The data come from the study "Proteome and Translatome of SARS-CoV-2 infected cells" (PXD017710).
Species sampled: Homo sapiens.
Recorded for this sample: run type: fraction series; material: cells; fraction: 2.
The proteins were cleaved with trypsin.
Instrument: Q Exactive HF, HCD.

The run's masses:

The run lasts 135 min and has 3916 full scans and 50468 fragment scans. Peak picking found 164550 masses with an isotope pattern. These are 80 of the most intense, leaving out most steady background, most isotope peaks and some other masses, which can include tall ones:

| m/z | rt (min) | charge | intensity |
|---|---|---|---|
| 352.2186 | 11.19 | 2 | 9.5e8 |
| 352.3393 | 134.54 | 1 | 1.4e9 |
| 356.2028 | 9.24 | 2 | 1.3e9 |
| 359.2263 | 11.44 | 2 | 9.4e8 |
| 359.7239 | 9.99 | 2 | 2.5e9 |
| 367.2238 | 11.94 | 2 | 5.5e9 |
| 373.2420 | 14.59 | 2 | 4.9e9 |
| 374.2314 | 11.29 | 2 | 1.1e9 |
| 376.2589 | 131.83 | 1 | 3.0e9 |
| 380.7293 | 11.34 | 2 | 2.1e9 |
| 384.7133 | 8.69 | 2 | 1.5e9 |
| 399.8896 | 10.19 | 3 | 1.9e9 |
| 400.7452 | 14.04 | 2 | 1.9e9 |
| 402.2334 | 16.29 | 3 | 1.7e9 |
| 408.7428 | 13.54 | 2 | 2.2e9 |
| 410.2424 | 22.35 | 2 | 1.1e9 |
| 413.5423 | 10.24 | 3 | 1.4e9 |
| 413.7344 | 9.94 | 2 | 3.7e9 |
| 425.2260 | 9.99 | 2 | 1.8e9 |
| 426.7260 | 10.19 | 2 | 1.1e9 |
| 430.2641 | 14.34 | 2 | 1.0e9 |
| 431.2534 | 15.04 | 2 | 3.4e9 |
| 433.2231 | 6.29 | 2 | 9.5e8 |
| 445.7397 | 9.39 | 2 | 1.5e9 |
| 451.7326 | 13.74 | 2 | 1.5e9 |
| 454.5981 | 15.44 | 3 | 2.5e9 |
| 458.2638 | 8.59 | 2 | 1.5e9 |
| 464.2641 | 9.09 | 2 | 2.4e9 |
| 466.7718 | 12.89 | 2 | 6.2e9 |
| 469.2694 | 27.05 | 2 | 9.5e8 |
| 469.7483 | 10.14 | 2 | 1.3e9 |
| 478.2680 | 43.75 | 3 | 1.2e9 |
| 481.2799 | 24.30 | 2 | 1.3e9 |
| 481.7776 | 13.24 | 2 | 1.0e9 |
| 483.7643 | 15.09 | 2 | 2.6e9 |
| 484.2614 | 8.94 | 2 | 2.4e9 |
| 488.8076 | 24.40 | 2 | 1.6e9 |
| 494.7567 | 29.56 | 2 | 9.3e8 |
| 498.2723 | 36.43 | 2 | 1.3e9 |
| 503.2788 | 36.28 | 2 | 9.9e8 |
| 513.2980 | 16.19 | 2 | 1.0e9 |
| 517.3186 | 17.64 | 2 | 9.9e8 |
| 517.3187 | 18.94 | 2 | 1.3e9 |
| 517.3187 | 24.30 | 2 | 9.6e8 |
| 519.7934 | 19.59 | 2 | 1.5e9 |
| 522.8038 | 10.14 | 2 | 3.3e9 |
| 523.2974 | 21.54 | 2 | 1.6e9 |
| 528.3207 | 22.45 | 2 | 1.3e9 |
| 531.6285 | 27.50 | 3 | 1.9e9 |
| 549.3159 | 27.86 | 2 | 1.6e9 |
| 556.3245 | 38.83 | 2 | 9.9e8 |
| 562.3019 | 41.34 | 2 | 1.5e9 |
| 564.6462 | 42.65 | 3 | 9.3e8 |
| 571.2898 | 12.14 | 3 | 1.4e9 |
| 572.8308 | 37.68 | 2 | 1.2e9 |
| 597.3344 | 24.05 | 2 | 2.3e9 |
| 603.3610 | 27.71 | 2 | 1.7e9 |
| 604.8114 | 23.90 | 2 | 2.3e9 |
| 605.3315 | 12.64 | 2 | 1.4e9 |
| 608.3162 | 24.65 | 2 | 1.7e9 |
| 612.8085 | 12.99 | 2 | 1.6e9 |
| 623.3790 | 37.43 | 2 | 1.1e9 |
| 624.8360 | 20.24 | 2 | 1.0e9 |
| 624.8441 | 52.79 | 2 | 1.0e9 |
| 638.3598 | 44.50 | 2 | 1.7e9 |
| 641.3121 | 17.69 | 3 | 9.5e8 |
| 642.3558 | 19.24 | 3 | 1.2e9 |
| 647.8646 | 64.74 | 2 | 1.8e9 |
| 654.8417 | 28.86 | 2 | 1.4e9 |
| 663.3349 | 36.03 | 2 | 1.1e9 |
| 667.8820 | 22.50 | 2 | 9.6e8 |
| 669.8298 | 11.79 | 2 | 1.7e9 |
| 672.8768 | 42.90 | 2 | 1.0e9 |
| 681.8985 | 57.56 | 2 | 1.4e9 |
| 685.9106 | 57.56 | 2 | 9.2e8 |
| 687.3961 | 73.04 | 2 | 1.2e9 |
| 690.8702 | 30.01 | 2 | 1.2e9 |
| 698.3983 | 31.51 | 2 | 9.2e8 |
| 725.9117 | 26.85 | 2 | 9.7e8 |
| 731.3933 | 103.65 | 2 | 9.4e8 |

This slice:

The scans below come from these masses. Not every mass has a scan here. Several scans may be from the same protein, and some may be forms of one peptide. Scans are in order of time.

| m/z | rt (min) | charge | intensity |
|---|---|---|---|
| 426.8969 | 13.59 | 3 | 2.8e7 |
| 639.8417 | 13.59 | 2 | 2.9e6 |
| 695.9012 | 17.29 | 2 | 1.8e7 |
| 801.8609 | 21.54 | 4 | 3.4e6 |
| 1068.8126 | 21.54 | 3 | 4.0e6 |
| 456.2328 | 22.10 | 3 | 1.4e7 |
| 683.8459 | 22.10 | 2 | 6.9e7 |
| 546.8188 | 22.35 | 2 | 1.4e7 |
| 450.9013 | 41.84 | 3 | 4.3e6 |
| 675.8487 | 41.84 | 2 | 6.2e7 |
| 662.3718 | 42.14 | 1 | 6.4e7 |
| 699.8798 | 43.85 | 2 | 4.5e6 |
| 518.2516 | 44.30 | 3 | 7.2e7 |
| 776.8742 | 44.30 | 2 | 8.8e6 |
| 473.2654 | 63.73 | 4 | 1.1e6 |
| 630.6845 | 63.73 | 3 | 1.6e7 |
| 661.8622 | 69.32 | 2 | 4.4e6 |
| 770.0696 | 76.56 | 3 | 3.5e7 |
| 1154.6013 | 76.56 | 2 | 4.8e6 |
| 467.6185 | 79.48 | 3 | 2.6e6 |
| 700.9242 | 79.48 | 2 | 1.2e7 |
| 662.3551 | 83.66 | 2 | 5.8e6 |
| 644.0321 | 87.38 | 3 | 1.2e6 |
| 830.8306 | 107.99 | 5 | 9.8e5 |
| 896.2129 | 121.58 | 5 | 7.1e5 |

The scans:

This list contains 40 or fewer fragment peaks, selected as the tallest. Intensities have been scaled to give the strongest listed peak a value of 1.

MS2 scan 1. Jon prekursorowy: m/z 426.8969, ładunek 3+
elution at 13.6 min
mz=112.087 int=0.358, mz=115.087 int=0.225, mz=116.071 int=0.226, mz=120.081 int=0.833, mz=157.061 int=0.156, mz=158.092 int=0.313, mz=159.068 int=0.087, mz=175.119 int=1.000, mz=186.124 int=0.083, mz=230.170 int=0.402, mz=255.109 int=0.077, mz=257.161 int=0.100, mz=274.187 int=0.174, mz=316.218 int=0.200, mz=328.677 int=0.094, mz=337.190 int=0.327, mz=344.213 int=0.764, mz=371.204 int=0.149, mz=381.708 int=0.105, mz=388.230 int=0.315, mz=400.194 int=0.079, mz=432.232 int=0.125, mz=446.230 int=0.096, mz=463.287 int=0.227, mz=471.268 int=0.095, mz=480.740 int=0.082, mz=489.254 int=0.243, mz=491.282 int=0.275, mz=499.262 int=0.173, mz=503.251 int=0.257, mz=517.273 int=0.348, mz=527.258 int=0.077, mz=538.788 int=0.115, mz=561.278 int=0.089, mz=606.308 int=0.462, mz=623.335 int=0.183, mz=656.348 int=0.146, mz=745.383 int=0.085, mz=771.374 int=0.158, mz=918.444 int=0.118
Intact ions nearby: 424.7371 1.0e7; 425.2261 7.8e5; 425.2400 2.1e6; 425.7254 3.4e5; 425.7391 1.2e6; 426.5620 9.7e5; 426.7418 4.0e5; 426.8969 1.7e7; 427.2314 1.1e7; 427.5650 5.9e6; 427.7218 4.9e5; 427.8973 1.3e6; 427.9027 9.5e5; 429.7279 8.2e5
ID: (tmt)-NFDRENVR (prob. 99%)
Matched peaks: imm R-NH3 (112.087); imm F (120.081); y1-NH3 (158.092); y1 (175.119); tag ion (230.170); y2-NH3 (257.161); y2 (274.187); a1 (316.218); y5-NH3++ (328.677); y5++ (337.190); b1 (344.213); y3-NH3 (371.204); b4++ (381.708); y3 (388.230); int REN (400.194); b5++ (446.230); a2 (463.287); b2 (491.282); y4-H2O (499.262); b6++ (503.251); y4 (517.273); b3 (606.308); y5-NH3 (656.348); b4-NH3 (745.383); y6-NH3 (771.374); y7-NH3 (918.444)

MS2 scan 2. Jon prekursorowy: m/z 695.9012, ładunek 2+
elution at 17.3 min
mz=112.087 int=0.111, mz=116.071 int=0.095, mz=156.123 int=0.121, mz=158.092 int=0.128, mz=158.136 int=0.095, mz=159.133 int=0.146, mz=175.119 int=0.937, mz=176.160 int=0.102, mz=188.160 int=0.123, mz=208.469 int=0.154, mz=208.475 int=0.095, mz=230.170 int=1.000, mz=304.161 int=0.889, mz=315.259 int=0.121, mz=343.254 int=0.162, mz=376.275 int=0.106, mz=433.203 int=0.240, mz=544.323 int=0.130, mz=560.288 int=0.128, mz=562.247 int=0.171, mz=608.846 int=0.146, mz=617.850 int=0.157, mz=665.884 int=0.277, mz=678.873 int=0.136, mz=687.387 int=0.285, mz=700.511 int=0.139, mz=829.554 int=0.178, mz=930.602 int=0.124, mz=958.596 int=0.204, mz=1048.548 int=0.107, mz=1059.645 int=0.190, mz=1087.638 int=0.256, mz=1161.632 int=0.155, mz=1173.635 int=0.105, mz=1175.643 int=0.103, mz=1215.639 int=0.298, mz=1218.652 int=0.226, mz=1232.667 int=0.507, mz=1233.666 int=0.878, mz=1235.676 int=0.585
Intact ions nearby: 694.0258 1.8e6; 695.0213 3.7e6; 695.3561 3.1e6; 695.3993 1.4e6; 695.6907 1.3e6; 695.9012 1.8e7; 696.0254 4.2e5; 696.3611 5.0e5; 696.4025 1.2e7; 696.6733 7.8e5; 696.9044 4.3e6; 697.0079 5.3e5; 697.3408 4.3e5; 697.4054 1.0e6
ID: (tmt)-LK(tmt)EEEER (prob. 70%); or (tmt)-IK(tmt)EEEER (prob. 25%)
The sequence fits with Ile and with Leu.
Matched peaks (top candidate): imm R-NH3 (112.087); y1-NH3 (158.092); y1 (175.119); tag ion (230.170); y2 (304.161); a1 (315.259); b1 (343.254); y3 (433.203); b5++ (544.323); y4 (562.247); b6++ (608.846); precursor-NH3++ (687.387); b2 (700.511); b3 (829.554); a4 (930.602); b4 (958.596); y6 (1048.548); a5 (1059.645); b5 (1087.638)

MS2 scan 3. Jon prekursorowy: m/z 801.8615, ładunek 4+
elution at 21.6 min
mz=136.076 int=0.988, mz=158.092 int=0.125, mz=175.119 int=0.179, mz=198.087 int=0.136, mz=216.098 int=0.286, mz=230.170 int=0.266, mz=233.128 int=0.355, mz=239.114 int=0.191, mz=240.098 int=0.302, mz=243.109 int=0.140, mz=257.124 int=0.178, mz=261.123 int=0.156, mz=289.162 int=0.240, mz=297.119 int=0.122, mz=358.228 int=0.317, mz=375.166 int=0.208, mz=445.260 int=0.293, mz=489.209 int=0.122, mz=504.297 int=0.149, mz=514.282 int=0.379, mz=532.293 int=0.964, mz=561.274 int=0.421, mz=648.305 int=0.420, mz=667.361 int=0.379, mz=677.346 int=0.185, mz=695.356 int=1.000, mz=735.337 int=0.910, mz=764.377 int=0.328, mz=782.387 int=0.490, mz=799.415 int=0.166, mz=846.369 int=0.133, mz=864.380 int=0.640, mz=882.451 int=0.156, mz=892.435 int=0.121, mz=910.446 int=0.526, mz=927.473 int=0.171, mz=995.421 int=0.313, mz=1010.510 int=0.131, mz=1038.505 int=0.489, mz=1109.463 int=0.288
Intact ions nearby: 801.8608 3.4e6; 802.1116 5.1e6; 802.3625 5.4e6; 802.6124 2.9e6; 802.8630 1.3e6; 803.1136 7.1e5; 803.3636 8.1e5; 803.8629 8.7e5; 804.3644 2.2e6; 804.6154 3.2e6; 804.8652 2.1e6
ID: (tmt)-QSSYSQQPYNNQGQQQNMESSGSQGGR (prob. 99%)
Matched peaks: imm Y (136.076); y1-NH3 (158.092); y1 (175.119); int SQ-H2O (198.087); int SQ (216.098); tag ion (230.170); int PY-CO (233.128); int NQ (243.109); int QQ (257.124); int PY (261.123); y3 (289.162); b1 (358.228); int PYN (375.166); b2 (445.260); y10-H2O++ (489.209); a3 (504.297); b3-H2O (514.282); b3 (532.293); y6 (561.274); y7 (648.305); a4 (667.361); b4-H2O (677.346); b4 (695.356); y8 (735.337); b5-H2O (764.377); b5 (782.387); y9-H2O (846.369); y9 (864.380); a6 (882.451); b6-H2O (892.435); b6 (910.446); y10 (995.421); a7 (1010.510); b7 (1038.505); y11 (1109.463)

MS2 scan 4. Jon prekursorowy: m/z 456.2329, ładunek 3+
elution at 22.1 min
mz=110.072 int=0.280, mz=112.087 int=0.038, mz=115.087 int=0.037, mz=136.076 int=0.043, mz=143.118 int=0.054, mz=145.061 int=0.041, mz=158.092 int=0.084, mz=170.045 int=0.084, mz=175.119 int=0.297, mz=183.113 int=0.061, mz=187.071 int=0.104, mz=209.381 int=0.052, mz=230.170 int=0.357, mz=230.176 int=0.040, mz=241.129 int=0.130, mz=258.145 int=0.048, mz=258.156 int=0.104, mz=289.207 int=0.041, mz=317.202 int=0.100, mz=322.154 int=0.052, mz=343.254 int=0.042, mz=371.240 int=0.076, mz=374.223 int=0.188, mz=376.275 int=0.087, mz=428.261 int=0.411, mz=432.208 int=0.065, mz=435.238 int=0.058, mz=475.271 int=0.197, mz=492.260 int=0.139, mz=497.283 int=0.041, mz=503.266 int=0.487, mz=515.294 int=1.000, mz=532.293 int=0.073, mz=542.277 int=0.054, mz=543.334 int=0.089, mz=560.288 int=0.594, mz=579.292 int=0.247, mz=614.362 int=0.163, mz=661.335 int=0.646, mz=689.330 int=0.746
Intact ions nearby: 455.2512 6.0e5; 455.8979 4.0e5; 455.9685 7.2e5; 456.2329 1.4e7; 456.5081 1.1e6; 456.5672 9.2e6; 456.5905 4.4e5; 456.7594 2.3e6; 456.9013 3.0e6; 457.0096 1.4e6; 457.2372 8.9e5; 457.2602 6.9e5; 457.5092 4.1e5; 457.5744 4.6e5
ID: (tmt)-SGEGEVSGLM(ox)R (prob. 99%)
Matched peaks: imm R-NH3 (112.087); int SG (145.061); y1-NH3 (158.092); y1 (175.119); int GE (187.071); tag ion (230.170); int SGL (258.145); y2-CH4SO (258.156); a1 (289.207); b1 (317.202); y2 (322.154); y3-CH4SO (371.240); b2 (374.223); y4-CH4SO (428.261); y3 (435.238); a3 (475.271); y4 (492.260); b3 (503.266); y5-CH4SO (515.294); a4 (532.293); b4-H2O (542.277); b4 (560.288); y5 (579.292); y6-CH4SO (614.362); y6-NH3 (661.335); b5 (689.330)

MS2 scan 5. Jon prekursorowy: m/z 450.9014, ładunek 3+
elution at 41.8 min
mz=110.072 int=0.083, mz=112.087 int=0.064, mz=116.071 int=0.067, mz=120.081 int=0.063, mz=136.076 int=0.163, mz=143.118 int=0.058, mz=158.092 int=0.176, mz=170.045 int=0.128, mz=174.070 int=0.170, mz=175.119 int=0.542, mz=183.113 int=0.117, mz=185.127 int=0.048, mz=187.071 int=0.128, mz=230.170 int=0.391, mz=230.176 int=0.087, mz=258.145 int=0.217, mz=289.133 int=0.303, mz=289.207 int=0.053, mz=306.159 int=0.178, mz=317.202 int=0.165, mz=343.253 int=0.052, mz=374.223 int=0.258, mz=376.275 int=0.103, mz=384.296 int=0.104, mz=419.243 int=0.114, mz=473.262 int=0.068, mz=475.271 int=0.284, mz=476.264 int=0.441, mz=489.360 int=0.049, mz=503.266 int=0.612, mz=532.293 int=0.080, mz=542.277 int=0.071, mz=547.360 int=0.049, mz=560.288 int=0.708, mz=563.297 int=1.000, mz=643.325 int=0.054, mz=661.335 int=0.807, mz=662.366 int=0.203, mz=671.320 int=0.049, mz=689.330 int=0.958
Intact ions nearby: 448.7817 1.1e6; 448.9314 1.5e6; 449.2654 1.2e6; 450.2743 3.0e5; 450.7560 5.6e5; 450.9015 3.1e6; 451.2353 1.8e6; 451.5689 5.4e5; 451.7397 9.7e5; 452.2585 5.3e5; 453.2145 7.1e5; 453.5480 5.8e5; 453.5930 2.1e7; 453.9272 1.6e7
Relative to scan 4, this peptide measures about 15.99 Da lighter. The peaks in common include scan 4's b1, b2, b3, b4, b5 and y1. Moved by the same mass: that scan's y2 to 306.159, y3 to 419.243, y4 to 476.264, y5 to 563.297.
ID: (tmt)-SGEGEVSGLMR (prob. 99%)
Matched peaks: imm R-NH3 (112.087); y1-NH3 (158.092); y1 (175.119); int GE (187.071); tag ion (230.170); int SGL (258.145); y2-NH3 (289.133); a1 (289.207); y2 (306.159); b1 (317.202); b2 (374.223); y3 (419.243); a3 (475.271); y4 (476.264); b3 (503.266); a4 (532.293); b4-H2O (542.277); b4 (560.288); y5 (563.297); a5 (661.335); y6 (662.366); b5-H2O (671.320); b5 (689.330)

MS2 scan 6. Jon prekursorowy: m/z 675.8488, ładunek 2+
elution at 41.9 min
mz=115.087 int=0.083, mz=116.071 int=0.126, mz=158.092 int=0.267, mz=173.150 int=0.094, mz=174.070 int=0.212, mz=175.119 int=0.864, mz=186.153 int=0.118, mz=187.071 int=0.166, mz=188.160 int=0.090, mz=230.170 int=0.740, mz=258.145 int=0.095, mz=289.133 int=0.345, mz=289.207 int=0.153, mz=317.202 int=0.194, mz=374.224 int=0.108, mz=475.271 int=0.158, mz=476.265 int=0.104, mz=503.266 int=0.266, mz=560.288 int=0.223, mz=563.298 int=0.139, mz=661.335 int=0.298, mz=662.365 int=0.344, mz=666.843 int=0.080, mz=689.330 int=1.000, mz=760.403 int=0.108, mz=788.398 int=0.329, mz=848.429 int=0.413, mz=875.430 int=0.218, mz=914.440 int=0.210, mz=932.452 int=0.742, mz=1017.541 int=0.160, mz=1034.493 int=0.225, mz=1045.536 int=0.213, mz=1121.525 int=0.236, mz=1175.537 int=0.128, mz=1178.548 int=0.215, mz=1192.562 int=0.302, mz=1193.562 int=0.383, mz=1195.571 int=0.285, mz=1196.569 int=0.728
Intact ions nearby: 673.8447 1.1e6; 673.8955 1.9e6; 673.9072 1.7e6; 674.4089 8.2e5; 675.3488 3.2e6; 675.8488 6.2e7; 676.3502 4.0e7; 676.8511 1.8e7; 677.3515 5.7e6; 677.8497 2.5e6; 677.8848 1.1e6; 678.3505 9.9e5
The same neutral mass as scan 5, at another charge and at about the same time. Recurring here: scan 5's b2, b3, b4, b5, y1, y4, y5 and y6.
ID: (tmt)-SGEGEVSGLMR (prob. 99%)
Matched peaks: y1-NH3 (158.092); y1 (175.119); int GE (187.071); tag ion (230.170); int SGL (258.145); y2-NH3 (289.133); a1 (289.207); b1 (317.202); b2 (374.224); a3 (475.271); y4 (476.265); b3 (503.266); b4 (560.288); y5 (563.298); a5 (661.335); y6 (662.365); precursor-H2O++ (666.843); b5 (689.330); a6 (760.403); b6 (788.398); y8 (848.429); b7 (875.430); b8-H2O (914.440); b8 (932.452); a9 (1017.541); y10 (1034.493); b9 (1045.536)

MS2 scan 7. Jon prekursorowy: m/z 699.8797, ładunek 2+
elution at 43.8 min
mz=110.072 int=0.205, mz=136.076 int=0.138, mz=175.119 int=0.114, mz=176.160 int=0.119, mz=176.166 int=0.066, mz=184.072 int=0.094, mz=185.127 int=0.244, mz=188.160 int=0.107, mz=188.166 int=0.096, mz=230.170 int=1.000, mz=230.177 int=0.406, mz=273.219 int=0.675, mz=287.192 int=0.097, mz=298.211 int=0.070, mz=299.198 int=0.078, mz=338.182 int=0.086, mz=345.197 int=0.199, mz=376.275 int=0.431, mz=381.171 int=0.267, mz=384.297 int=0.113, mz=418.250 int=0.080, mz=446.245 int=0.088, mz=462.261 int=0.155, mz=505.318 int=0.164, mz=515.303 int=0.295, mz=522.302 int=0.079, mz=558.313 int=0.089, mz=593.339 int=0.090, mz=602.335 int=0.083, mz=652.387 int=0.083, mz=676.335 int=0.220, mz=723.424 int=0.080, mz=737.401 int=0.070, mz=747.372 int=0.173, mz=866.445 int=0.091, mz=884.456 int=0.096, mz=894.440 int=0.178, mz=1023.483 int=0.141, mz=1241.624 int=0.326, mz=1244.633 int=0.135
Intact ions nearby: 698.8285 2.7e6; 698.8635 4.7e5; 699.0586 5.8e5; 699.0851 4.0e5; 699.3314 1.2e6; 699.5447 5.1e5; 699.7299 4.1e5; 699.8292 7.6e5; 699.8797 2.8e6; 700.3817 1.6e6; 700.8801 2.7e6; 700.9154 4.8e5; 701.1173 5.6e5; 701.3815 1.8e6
ID: (tmt)-GLDSYEEK(tmt) (prob. 99%)
Matched peaks: imm Y (136.076); tag ion (230.170); b1 (287.192); y1 (376.275); y2 (505.318); b3 (515.303); b4 (602.335); y5-H2O (866.445); y5 (884.456); b6 (894.440); b7 (1023.483)

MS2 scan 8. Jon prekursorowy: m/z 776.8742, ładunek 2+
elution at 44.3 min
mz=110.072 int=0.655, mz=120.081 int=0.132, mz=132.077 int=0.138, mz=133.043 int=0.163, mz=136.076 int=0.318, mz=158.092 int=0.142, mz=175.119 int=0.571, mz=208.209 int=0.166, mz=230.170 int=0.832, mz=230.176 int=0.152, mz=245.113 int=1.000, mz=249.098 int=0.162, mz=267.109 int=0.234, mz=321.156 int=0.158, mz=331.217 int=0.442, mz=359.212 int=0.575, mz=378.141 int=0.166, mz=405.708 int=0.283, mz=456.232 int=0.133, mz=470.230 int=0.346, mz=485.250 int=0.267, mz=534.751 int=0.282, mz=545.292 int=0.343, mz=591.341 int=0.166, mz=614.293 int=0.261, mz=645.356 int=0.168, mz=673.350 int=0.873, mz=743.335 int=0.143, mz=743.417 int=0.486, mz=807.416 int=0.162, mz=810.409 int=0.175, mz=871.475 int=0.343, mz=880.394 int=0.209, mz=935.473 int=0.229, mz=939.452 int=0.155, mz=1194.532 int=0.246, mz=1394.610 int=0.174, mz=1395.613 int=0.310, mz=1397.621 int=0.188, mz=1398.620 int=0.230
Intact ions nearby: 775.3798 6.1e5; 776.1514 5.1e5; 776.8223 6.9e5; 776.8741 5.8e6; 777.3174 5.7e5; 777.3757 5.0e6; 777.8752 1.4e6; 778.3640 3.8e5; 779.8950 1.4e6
ID: (tmt)-EWQHEEFYR (prob. 99%)
Matched peaks: imm H (110.072); imm F (120.081); imm Y (136.076); y1-NH3 (158.092); y1 (175.119); tag ion (230.170); int HE-H2O (249.098); int HE (267.109); y2-NH3 (321.156); a1 (331.217); b1 (359.212); b4++ (405.708); b5++ (470.230); y3 (485.250); b6++ (534.751); b2 (545.292); y4 (614.293); a3 (645.356); b3 (673.350); y5 (743.335); b4 (810.409); y6 (880.394); b5 (939.452); y8 (1194.532)

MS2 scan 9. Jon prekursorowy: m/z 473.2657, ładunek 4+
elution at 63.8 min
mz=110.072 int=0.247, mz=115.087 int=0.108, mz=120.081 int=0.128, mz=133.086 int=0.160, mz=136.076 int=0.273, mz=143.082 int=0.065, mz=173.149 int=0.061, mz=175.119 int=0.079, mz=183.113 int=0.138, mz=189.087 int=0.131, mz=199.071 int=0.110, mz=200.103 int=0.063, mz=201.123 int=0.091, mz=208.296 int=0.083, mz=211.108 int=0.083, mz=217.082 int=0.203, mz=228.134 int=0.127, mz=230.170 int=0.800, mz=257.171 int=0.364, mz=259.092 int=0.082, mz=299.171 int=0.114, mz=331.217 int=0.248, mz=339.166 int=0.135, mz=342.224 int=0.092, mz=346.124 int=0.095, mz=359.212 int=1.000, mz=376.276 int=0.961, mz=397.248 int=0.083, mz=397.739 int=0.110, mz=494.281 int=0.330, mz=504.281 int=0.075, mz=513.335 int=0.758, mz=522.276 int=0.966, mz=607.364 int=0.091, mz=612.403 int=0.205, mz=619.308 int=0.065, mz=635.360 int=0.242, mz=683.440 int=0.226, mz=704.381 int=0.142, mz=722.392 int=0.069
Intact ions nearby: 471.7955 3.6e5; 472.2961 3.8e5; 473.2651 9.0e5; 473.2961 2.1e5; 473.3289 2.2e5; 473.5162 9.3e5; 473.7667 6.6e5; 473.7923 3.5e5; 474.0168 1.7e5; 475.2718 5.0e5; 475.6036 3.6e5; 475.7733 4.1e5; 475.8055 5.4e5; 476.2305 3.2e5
ID: (tmt)-EYLSEEVQAVHK(tmt) (prob. 99%)
Matched peaks: imm H (110.072); imm Y (136.076); int LS-H2O (183.113); int SE-CO (189.087); int SE-H2O (199.071); int QA (200.103); int LS (201.123); int SE (217.082); int VQ (228.134); tag ion (230.170); y2++ (257.171); int EE (259.092); int VQA (299.171); a1 (331.217); y4++ (342.224); int SEE (346.124); b1 (359.212); y1 (376.276); y5-NH3++ (397.739); a2 (494.281); y2 (513.335); b2 (522.276); a3 (607.364); y3 (612.403); b3 (635.360); y4 (683.440); b4-H2O (704.381); b4 (722.392)

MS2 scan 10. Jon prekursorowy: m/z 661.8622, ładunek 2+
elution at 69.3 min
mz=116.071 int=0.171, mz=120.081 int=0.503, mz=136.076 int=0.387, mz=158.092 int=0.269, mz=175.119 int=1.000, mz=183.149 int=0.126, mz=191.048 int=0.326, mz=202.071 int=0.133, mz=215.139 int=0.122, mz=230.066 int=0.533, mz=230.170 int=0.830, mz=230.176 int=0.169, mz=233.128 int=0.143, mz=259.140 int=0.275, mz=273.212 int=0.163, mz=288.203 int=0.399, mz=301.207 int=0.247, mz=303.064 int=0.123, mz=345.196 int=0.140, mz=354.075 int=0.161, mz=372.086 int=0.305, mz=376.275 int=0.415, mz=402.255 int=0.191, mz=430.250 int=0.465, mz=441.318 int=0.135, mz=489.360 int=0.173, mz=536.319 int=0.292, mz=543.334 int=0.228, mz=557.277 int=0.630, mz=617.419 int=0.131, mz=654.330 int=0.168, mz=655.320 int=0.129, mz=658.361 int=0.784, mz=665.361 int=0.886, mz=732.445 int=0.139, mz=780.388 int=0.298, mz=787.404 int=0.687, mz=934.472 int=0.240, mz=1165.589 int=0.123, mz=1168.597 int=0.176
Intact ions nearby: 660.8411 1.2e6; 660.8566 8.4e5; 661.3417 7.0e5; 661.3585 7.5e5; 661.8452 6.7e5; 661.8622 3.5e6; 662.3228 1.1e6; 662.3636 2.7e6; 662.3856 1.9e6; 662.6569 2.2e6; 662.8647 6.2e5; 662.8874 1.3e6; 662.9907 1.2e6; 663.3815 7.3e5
ID: (tmt)-AELN(deam)EFLTR (prob. 99%)
Matched peaks: imm F (120.081); y1-NH3 (158.092); y1 (175.119); int LT (215.139); tag ion (230.170); y2-NH3 (259.140); a1 (273.212); b1 (301.207); a2 (402.255); b2 (430.250); y4 (536.319); b3 (543.334); b4 (658.361); y5 (665.361); y6 (780.388); b5 (787.404); b6 (934.472)

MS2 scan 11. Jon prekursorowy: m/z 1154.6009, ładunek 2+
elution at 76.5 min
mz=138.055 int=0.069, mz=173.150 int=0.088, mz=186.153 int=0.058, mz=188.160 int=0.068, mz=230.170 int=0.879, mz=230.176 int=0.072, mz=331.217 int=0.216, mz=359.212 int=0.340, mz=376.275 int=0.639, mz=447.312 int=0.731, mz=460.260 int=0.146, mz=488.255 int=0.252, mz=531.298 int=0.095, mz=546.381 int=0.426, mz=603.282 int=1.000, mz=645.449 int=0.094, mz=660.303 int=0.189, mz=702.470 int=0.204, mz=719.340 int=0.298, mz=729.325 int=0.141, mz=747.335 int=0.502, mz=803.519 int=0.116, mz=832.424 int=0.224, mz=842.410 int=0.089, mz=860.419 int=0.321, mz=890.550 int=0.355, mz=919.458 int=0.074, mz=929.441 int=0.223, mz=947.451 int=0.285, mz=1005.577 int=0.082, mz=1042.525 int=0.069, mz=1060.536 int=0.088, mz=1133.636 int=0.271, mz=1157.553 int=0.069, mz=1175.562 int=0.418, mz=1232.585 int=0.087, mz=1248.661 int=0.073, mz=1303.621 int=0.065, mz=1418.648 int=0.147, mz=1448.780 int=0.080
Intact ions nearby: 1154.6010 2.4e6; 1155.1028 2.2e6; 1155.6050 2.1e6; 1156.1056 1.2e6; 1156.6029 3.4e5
ID: (tmt)-EEDGSLSLDGADSTGVVAK(tmt) (prob. 99%)
Matched peaks: tag ion (230.170); a1 (331.217); b1 (359.212); y1 (376.275); y2 (447.312); a2 (460.260); b2 (488.255); y3 (546.381); b3 (603.282); y4 (645.449); b4 (660.303); y5 (702.470); a5 (719.340); b5-H2O (729.325); b5 (747.335); y6 (803.519); a6 (832.424); b6-H2O (842.410); b6 (860.419); y7 (890.550); a7 (919.458); b7-H2O (929.441); b7 (947.451); y8 (1005.577); b8-H2O (1042.525); b8 (1060.536); y10 (1133.636); b9-H2O (1157.553); b9 (1175.562); b10 (1232.585); y11 (1248.661); b11 (1303.621); b12 (1418.648); y13 (1448.780)

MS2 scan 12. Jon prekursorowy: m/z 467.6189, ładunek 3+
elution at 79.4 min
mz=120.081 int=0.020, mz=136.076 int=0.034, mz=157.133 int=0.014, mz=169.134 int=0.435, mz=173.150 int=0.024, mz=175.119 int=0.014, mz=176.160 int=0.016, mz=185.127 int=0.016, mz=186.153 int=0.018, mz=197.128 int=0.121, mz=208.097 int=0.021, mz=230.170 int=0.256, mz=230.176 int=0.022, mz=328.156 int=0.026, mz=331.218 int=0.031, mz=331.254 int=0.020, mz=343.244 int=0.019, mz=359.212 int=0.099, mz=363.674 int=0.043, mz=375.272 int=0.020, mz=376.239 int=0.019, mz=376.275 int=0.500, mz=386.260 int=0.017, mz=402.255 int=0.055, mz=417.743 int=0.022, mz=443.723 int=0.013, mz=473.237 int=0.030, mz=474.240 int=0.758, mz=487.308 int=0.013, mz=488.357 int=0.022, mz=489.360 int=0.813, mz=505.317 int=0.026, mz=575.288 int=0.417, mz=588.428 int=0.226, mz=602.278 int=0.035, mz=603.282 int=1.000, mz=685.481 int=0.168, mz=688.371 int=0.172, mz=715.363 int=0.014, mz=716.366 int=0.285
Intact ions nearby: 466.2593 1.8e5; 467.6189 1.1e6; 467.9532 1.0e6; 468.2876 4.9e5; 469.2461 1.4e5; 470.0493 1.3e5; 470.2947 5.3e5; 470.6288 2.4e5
ID: (tmt)-EDEIPVLK(tmt) (prob. 99%)
Matched peaks: int PV-CO (169.134); int PV (197.128); tag ion (230.170); a1 (331.218); y4++ (343.244); b1 (359.212); y1 (376.275); b2 (474.240); y2 (489.360); a3 (575.288); y3 (588.428); b3 (603.282); y4 (685.481); a4 (688.371); b4 (716.366)

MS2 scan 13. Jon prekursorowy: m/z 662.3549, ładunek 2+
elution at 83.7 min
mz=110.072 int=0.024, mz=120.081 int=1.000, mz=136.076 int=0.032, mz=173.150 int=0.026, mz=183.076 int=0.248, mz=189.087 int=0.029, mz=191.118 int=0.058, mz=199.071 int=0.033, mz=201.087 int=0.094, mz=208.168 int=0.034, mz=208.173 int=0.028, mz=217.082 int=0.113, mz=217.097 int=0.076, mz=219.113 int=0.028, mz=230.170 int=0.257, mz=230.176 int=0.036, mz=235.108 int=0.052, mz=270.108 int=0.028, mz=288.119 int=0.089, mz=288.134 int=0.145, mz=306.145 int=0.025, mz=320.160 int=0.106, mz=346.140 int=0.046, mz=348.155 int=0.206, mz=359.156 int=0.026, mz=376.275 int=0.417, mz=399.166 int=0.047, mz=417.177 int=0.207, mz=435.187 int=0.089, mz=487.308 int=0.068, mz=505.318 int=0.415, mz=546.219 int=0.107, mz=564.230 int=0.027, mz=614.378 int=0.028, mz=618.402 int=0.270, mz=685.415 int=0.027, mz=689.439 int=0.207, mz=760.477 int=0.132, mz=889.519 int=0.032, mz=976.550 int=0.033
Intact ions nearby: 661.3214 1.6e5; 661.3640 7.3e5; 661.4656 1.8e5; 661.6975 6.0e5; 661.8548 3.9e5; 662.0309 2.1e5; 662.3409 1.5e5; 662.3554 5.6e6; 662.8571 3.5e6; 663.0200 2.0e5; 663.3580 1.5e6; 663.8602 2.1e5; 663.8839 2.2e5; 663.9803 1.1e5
ID: (ac)-SAFSEAALEK(tmt) (prob. 99%)
Matched peaks: imm F (120.081); b2-H2O (183.076); int SE-CO (189.087); int AF-CO (191.118); int SE-H2O (199.071); b2 (201.087); int SE (217.082); int FS-H2O (217.097); int AF (219.113); tag ion (230.170); int FS (235.108); int SEA-H2O (270.108); int SEA (288.119); int AFS-H2O (288.134); int AFS (306.145); a3 (320.160); b3 (348.155); int SEAA (359.156); y1 (376.275); b4-H2O (417.177); b4 (435.187); y2-H2O (487.308); y2 (505.318); b5-H2O (546.219); b5 (564.230); y3 (618.402); y4 (689.439); y5 (760.477); y6 (889.519); y7 (976.550)

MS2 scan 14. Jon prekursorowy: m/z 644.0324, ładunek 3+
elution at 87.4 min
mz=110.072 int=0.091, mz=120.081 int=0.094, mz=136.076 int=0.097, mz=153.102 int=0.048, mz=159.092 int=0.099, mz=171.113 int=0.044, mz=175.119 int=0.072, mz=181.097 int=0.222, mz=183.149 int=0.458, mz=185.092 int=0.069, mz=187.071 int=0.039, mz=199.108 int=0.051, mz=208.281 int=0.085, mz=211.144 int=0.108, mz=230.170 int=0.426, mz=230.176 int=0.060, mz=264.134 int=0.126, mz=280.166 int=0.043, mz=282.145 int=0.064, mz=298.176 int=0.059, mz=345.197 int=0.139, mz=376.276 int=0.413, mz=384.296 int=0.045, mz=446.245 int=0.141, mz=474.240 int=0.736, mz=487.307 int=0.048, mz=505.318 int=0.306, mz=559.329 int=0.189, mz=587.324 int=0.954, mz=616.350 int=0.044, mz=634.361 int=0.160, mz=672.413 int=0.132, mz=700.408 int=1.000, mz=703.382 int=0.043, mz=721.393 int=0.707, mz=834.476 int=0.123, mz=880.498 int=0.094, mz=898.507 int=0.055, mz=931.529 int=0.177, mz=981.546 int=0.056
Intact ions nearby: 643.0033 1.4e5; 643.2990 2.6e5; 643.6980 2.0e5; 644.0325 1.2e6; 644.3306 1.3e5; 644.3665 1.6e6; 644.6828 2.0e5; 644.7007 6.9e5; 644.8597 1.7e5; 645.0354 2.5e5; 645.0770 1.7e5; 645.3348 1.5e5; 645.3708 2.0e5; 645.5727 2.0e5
ID: (tmt)-DEILPTTPISEQ(deam)K(tmt) (prob. 99%)
Matched peaks: int PT-CO (171.113); int PT-H2O (181.097); int LP-CO (183.149); int PT (199.108); int LP (211.144); tag ion (230.170); int PIS-H2O (280.166); int PIS (298.176); b1 (345.197); y1 (376.276); a2 (446.245); b2 (474.240); y2-H2O (487.307); y2 (505.318); a3 (559.329); b3 (587.324); y3-H2O (616.350); y3 (634.361); a4 (672.413); b4 (700.408); y4-H2O (703.382); y4 (721.393); y5 (834.476); b6-H2O (880.498); b6 (898.507); y6 (931.529); b7-H2O (981.546)

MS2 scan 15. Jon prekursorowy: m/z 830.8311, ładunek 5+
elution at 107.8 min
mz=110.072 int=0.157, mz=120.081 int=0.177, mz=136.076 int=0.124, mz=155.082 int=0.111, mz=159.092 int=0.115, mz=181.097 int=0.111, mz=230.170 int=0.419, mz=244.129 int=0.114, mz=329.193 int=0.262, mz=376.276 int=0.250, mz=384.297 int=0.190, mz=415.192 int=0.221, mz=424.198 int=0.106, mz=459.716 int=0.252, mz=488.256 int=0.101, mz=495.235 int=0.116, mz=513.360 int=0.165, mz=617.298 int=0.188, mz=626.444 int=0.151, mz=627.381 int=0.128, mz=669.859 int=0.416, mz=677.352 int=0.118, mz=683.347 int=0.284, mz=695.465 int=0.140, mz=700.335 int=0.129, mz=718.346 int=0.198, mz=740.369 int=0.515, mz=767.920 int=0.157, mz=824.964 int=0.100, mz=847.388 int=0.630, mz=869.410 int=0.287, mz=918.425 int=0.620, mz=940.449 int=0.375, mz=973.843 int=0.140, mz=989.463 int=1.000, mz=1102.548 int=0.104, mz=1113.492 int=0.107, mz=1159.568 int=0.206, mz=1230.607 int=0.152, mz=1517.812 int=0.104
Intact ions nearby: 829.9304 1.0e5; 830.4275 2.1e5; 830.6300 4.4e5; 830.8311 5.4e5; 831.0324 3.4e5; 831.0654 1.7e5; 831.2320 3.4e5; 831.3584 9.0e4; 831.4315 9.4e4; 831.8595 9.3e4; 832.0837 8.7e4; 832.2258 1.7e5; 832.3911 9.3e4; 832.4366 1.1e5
ID: (tmt)-EEETEAAIGAPPTATEGPETK(tmt)PVLM(ox)ALAEGPGAEGPR at M+2 (prob. 85%)
Matched peaks: int GP (155.082); tag ion (230.170); y3 (329.193); b2 (488.256); b3 (617.298); y7 (683.347); b4-H2O (700.335); b4 (718.346); y8 (740.369); b5 (847.388); y9 (869.410); b6 (918.425); y10 (940.449); b7 (989.463); b8 (1102.548); b9 (1159.568); b10 (1230.607)

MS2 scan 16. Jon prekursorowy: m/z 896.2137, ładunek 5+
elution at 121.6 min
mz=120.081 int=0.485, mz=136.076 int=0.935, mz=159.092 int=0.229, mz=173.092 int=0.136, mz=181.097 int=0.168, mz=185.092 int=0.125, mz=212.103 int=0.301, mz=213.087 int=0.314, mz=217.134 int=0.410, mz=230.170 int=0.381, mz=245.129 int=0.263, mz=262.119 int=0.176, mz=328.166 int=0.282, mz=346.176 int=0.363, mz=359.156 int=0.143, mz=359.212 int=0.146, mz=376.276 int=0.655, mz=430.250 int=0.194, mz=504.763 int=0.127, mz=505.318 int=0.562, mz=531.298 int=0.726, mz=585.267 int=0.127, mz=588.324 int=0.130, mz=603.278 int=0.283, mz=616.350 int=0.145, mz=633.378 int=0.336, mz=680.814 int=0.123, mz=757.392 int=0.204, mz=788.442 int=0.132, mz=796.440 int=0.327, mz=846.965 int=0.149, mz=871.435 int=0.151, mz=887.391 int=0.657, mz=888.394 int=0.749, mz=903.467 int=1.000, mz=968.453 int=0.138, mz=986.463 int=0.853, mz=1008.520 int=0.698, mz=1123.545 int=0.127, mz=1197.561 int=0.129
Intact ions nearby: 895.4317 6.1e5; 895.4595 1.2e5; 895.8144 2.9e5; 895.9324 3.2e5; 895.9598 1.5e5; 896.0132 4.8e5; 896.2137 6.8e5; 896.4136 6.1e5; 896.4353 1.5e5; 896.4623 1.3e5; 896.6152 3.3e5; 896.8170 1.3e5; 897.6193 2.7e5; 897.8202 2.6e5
ID: (tmt)-EATPENDPNYFM(ox)NEPTFYTSDGVPFTAADPDYQEK(tmt) at M+2 (prob. 85%)
Matched peaks: imm F (120.081); imm Y (136.076); int AT (173.092); int DP-CO (185.092); int PN (212.103); int DP (213.087); int PF-CO (217.134); tag ion (230.170); int PF (245.129); int PTF-H2O (328.166); int PTF (346.176); int SDGV (359.156); b1 (359.212); y1 (376.276); b2 (430.250); y6++ (504.763); y2 (505.318); b3 (531.298); int PFTAAD (603.278); y3-NH3 (616.350); y3 (633.378); b5 (757.392); y4 (796.440); b6 (871.435); b7-H2O (968.453); b7 (986.463); y6 (1008.520); y7 (1123.545); b9 (1197.561)

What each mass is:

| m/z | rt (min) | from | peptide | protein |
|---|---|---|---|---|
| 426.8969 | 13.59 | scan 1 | (tmt)-NFDRENVR | EIF5B |
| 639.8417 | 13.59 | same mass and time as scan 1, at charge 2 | (tmt)-NFDRENVR | EIF5B |
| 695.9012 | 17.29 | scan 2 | (tmt)-LK(tmt)EEEER (I or L uncertain) | EIF5B (or a close relative) |
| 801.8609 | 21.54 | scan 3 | (tmt)-QSSYSQQPYNNQGQQQNMESSGSQGGR | TAF15 |
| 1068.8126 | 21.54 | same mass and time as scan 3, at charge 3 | (tmt)-QSSYSQQPYNNQGQQQNMESSGSQGGR | TAF15 |
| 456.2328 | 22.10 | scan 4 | (tmt)-SGEGEVSGLM(ox)R | TRIM28 |
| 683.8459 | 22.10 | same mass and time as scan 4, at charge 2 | (tmt)-SGEGEVSGLM(ox)R | TRIM28 |
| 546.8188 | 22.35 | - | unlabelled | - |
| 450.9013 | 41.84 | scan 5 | (tmt)-SGEGEVSGLMR | TRIM28 |
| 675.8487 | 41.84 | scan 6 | (tmt)-SGEGEVSGLMR | TRIM28 |
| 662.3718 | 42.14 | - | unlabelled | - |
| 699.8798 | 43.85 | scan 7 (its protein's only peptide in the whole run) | (tmt)-GLDSYEEK(tmt) | CENATAC (rests on one peptide) |
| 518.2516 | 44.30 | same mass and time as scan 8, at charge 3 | (tmt)-EWQHEEFYR | TRAP1 |
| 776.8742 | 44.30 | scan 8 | (tmt)-EWQHEEFYR | TRAP1 |
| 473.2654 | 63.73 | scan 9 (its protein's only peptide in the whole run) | (tmt)-EYLSEEVQAVHK(tmt) | USP39 (rests on one peptide) |
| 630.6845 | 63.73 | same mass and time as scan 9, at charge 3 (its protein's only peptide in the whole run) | (tmt)-EYLSEEVQAVHK(tmt) | USP39 (rests on one peptide) |
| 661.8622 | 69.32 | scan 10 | (tmt)-AELN(deam)EFLTR | RPS3 |
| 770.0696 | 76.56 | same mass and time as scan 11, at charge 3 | (tmt)-EEDGSLSLDGADSTGVVAK(tmt) | TRIM28 |
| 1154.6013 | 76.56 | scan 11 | (tmt)-EEDGSLSLDGADSTGVVAK(tmt) | TRIM28 |
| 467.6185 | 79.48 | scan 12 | (tmt)-EDEIPVLK(tmt) | EIF5B |
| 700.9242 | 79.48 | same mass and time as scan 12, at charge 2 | (tmt)-EDEIPVLK(tmt) | EIF5B |
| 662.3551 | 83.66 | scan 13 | (ac)-SAFSEAALEK(tmt) | RPRD1A |
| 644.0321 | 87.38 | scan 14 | (tmt)-DEILPTTPISEQ(deam)K(tmt) | RPS3 |
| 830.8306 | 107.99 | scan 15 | (tmt)-EEETEAAIGAPPTATEGPETK(tmt)PVLM(ox)ALAEGPGAEGPR at M+2 | TRIM28 |
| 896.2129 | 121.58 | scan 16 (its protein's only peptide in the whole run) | (tmt)-EATPENDPNYFM(ox)NEPTFYTSDGVPFTAADPDYQEK(tmt) at M+2 | PAIP1 (rests on one peptide) |

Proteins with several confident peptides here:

- Scans 1, 2 and 12: 3 peptides of Eukaryotic translation initiation factor 5B (EIF5B, O60841). These scans cover residues 351-357, 687-694 and 953-960 of its 1220 residues. 1 of the peptides could also come from a close relative.
- Scans 4, 5, 6, 11 and 15: 3 peptides of Transcription intermediary factor 1-beta (TRIM28, Q13263). These scans cover residues 473-483, 555-591 and 677-695 of its 835 residues.
- Scans 10 and 14: 2 peptides of Small ribosomal subunit protein uS3 (RPS3, P23396). These scans cover residues 19-27 and 215-227 of its 243 residues.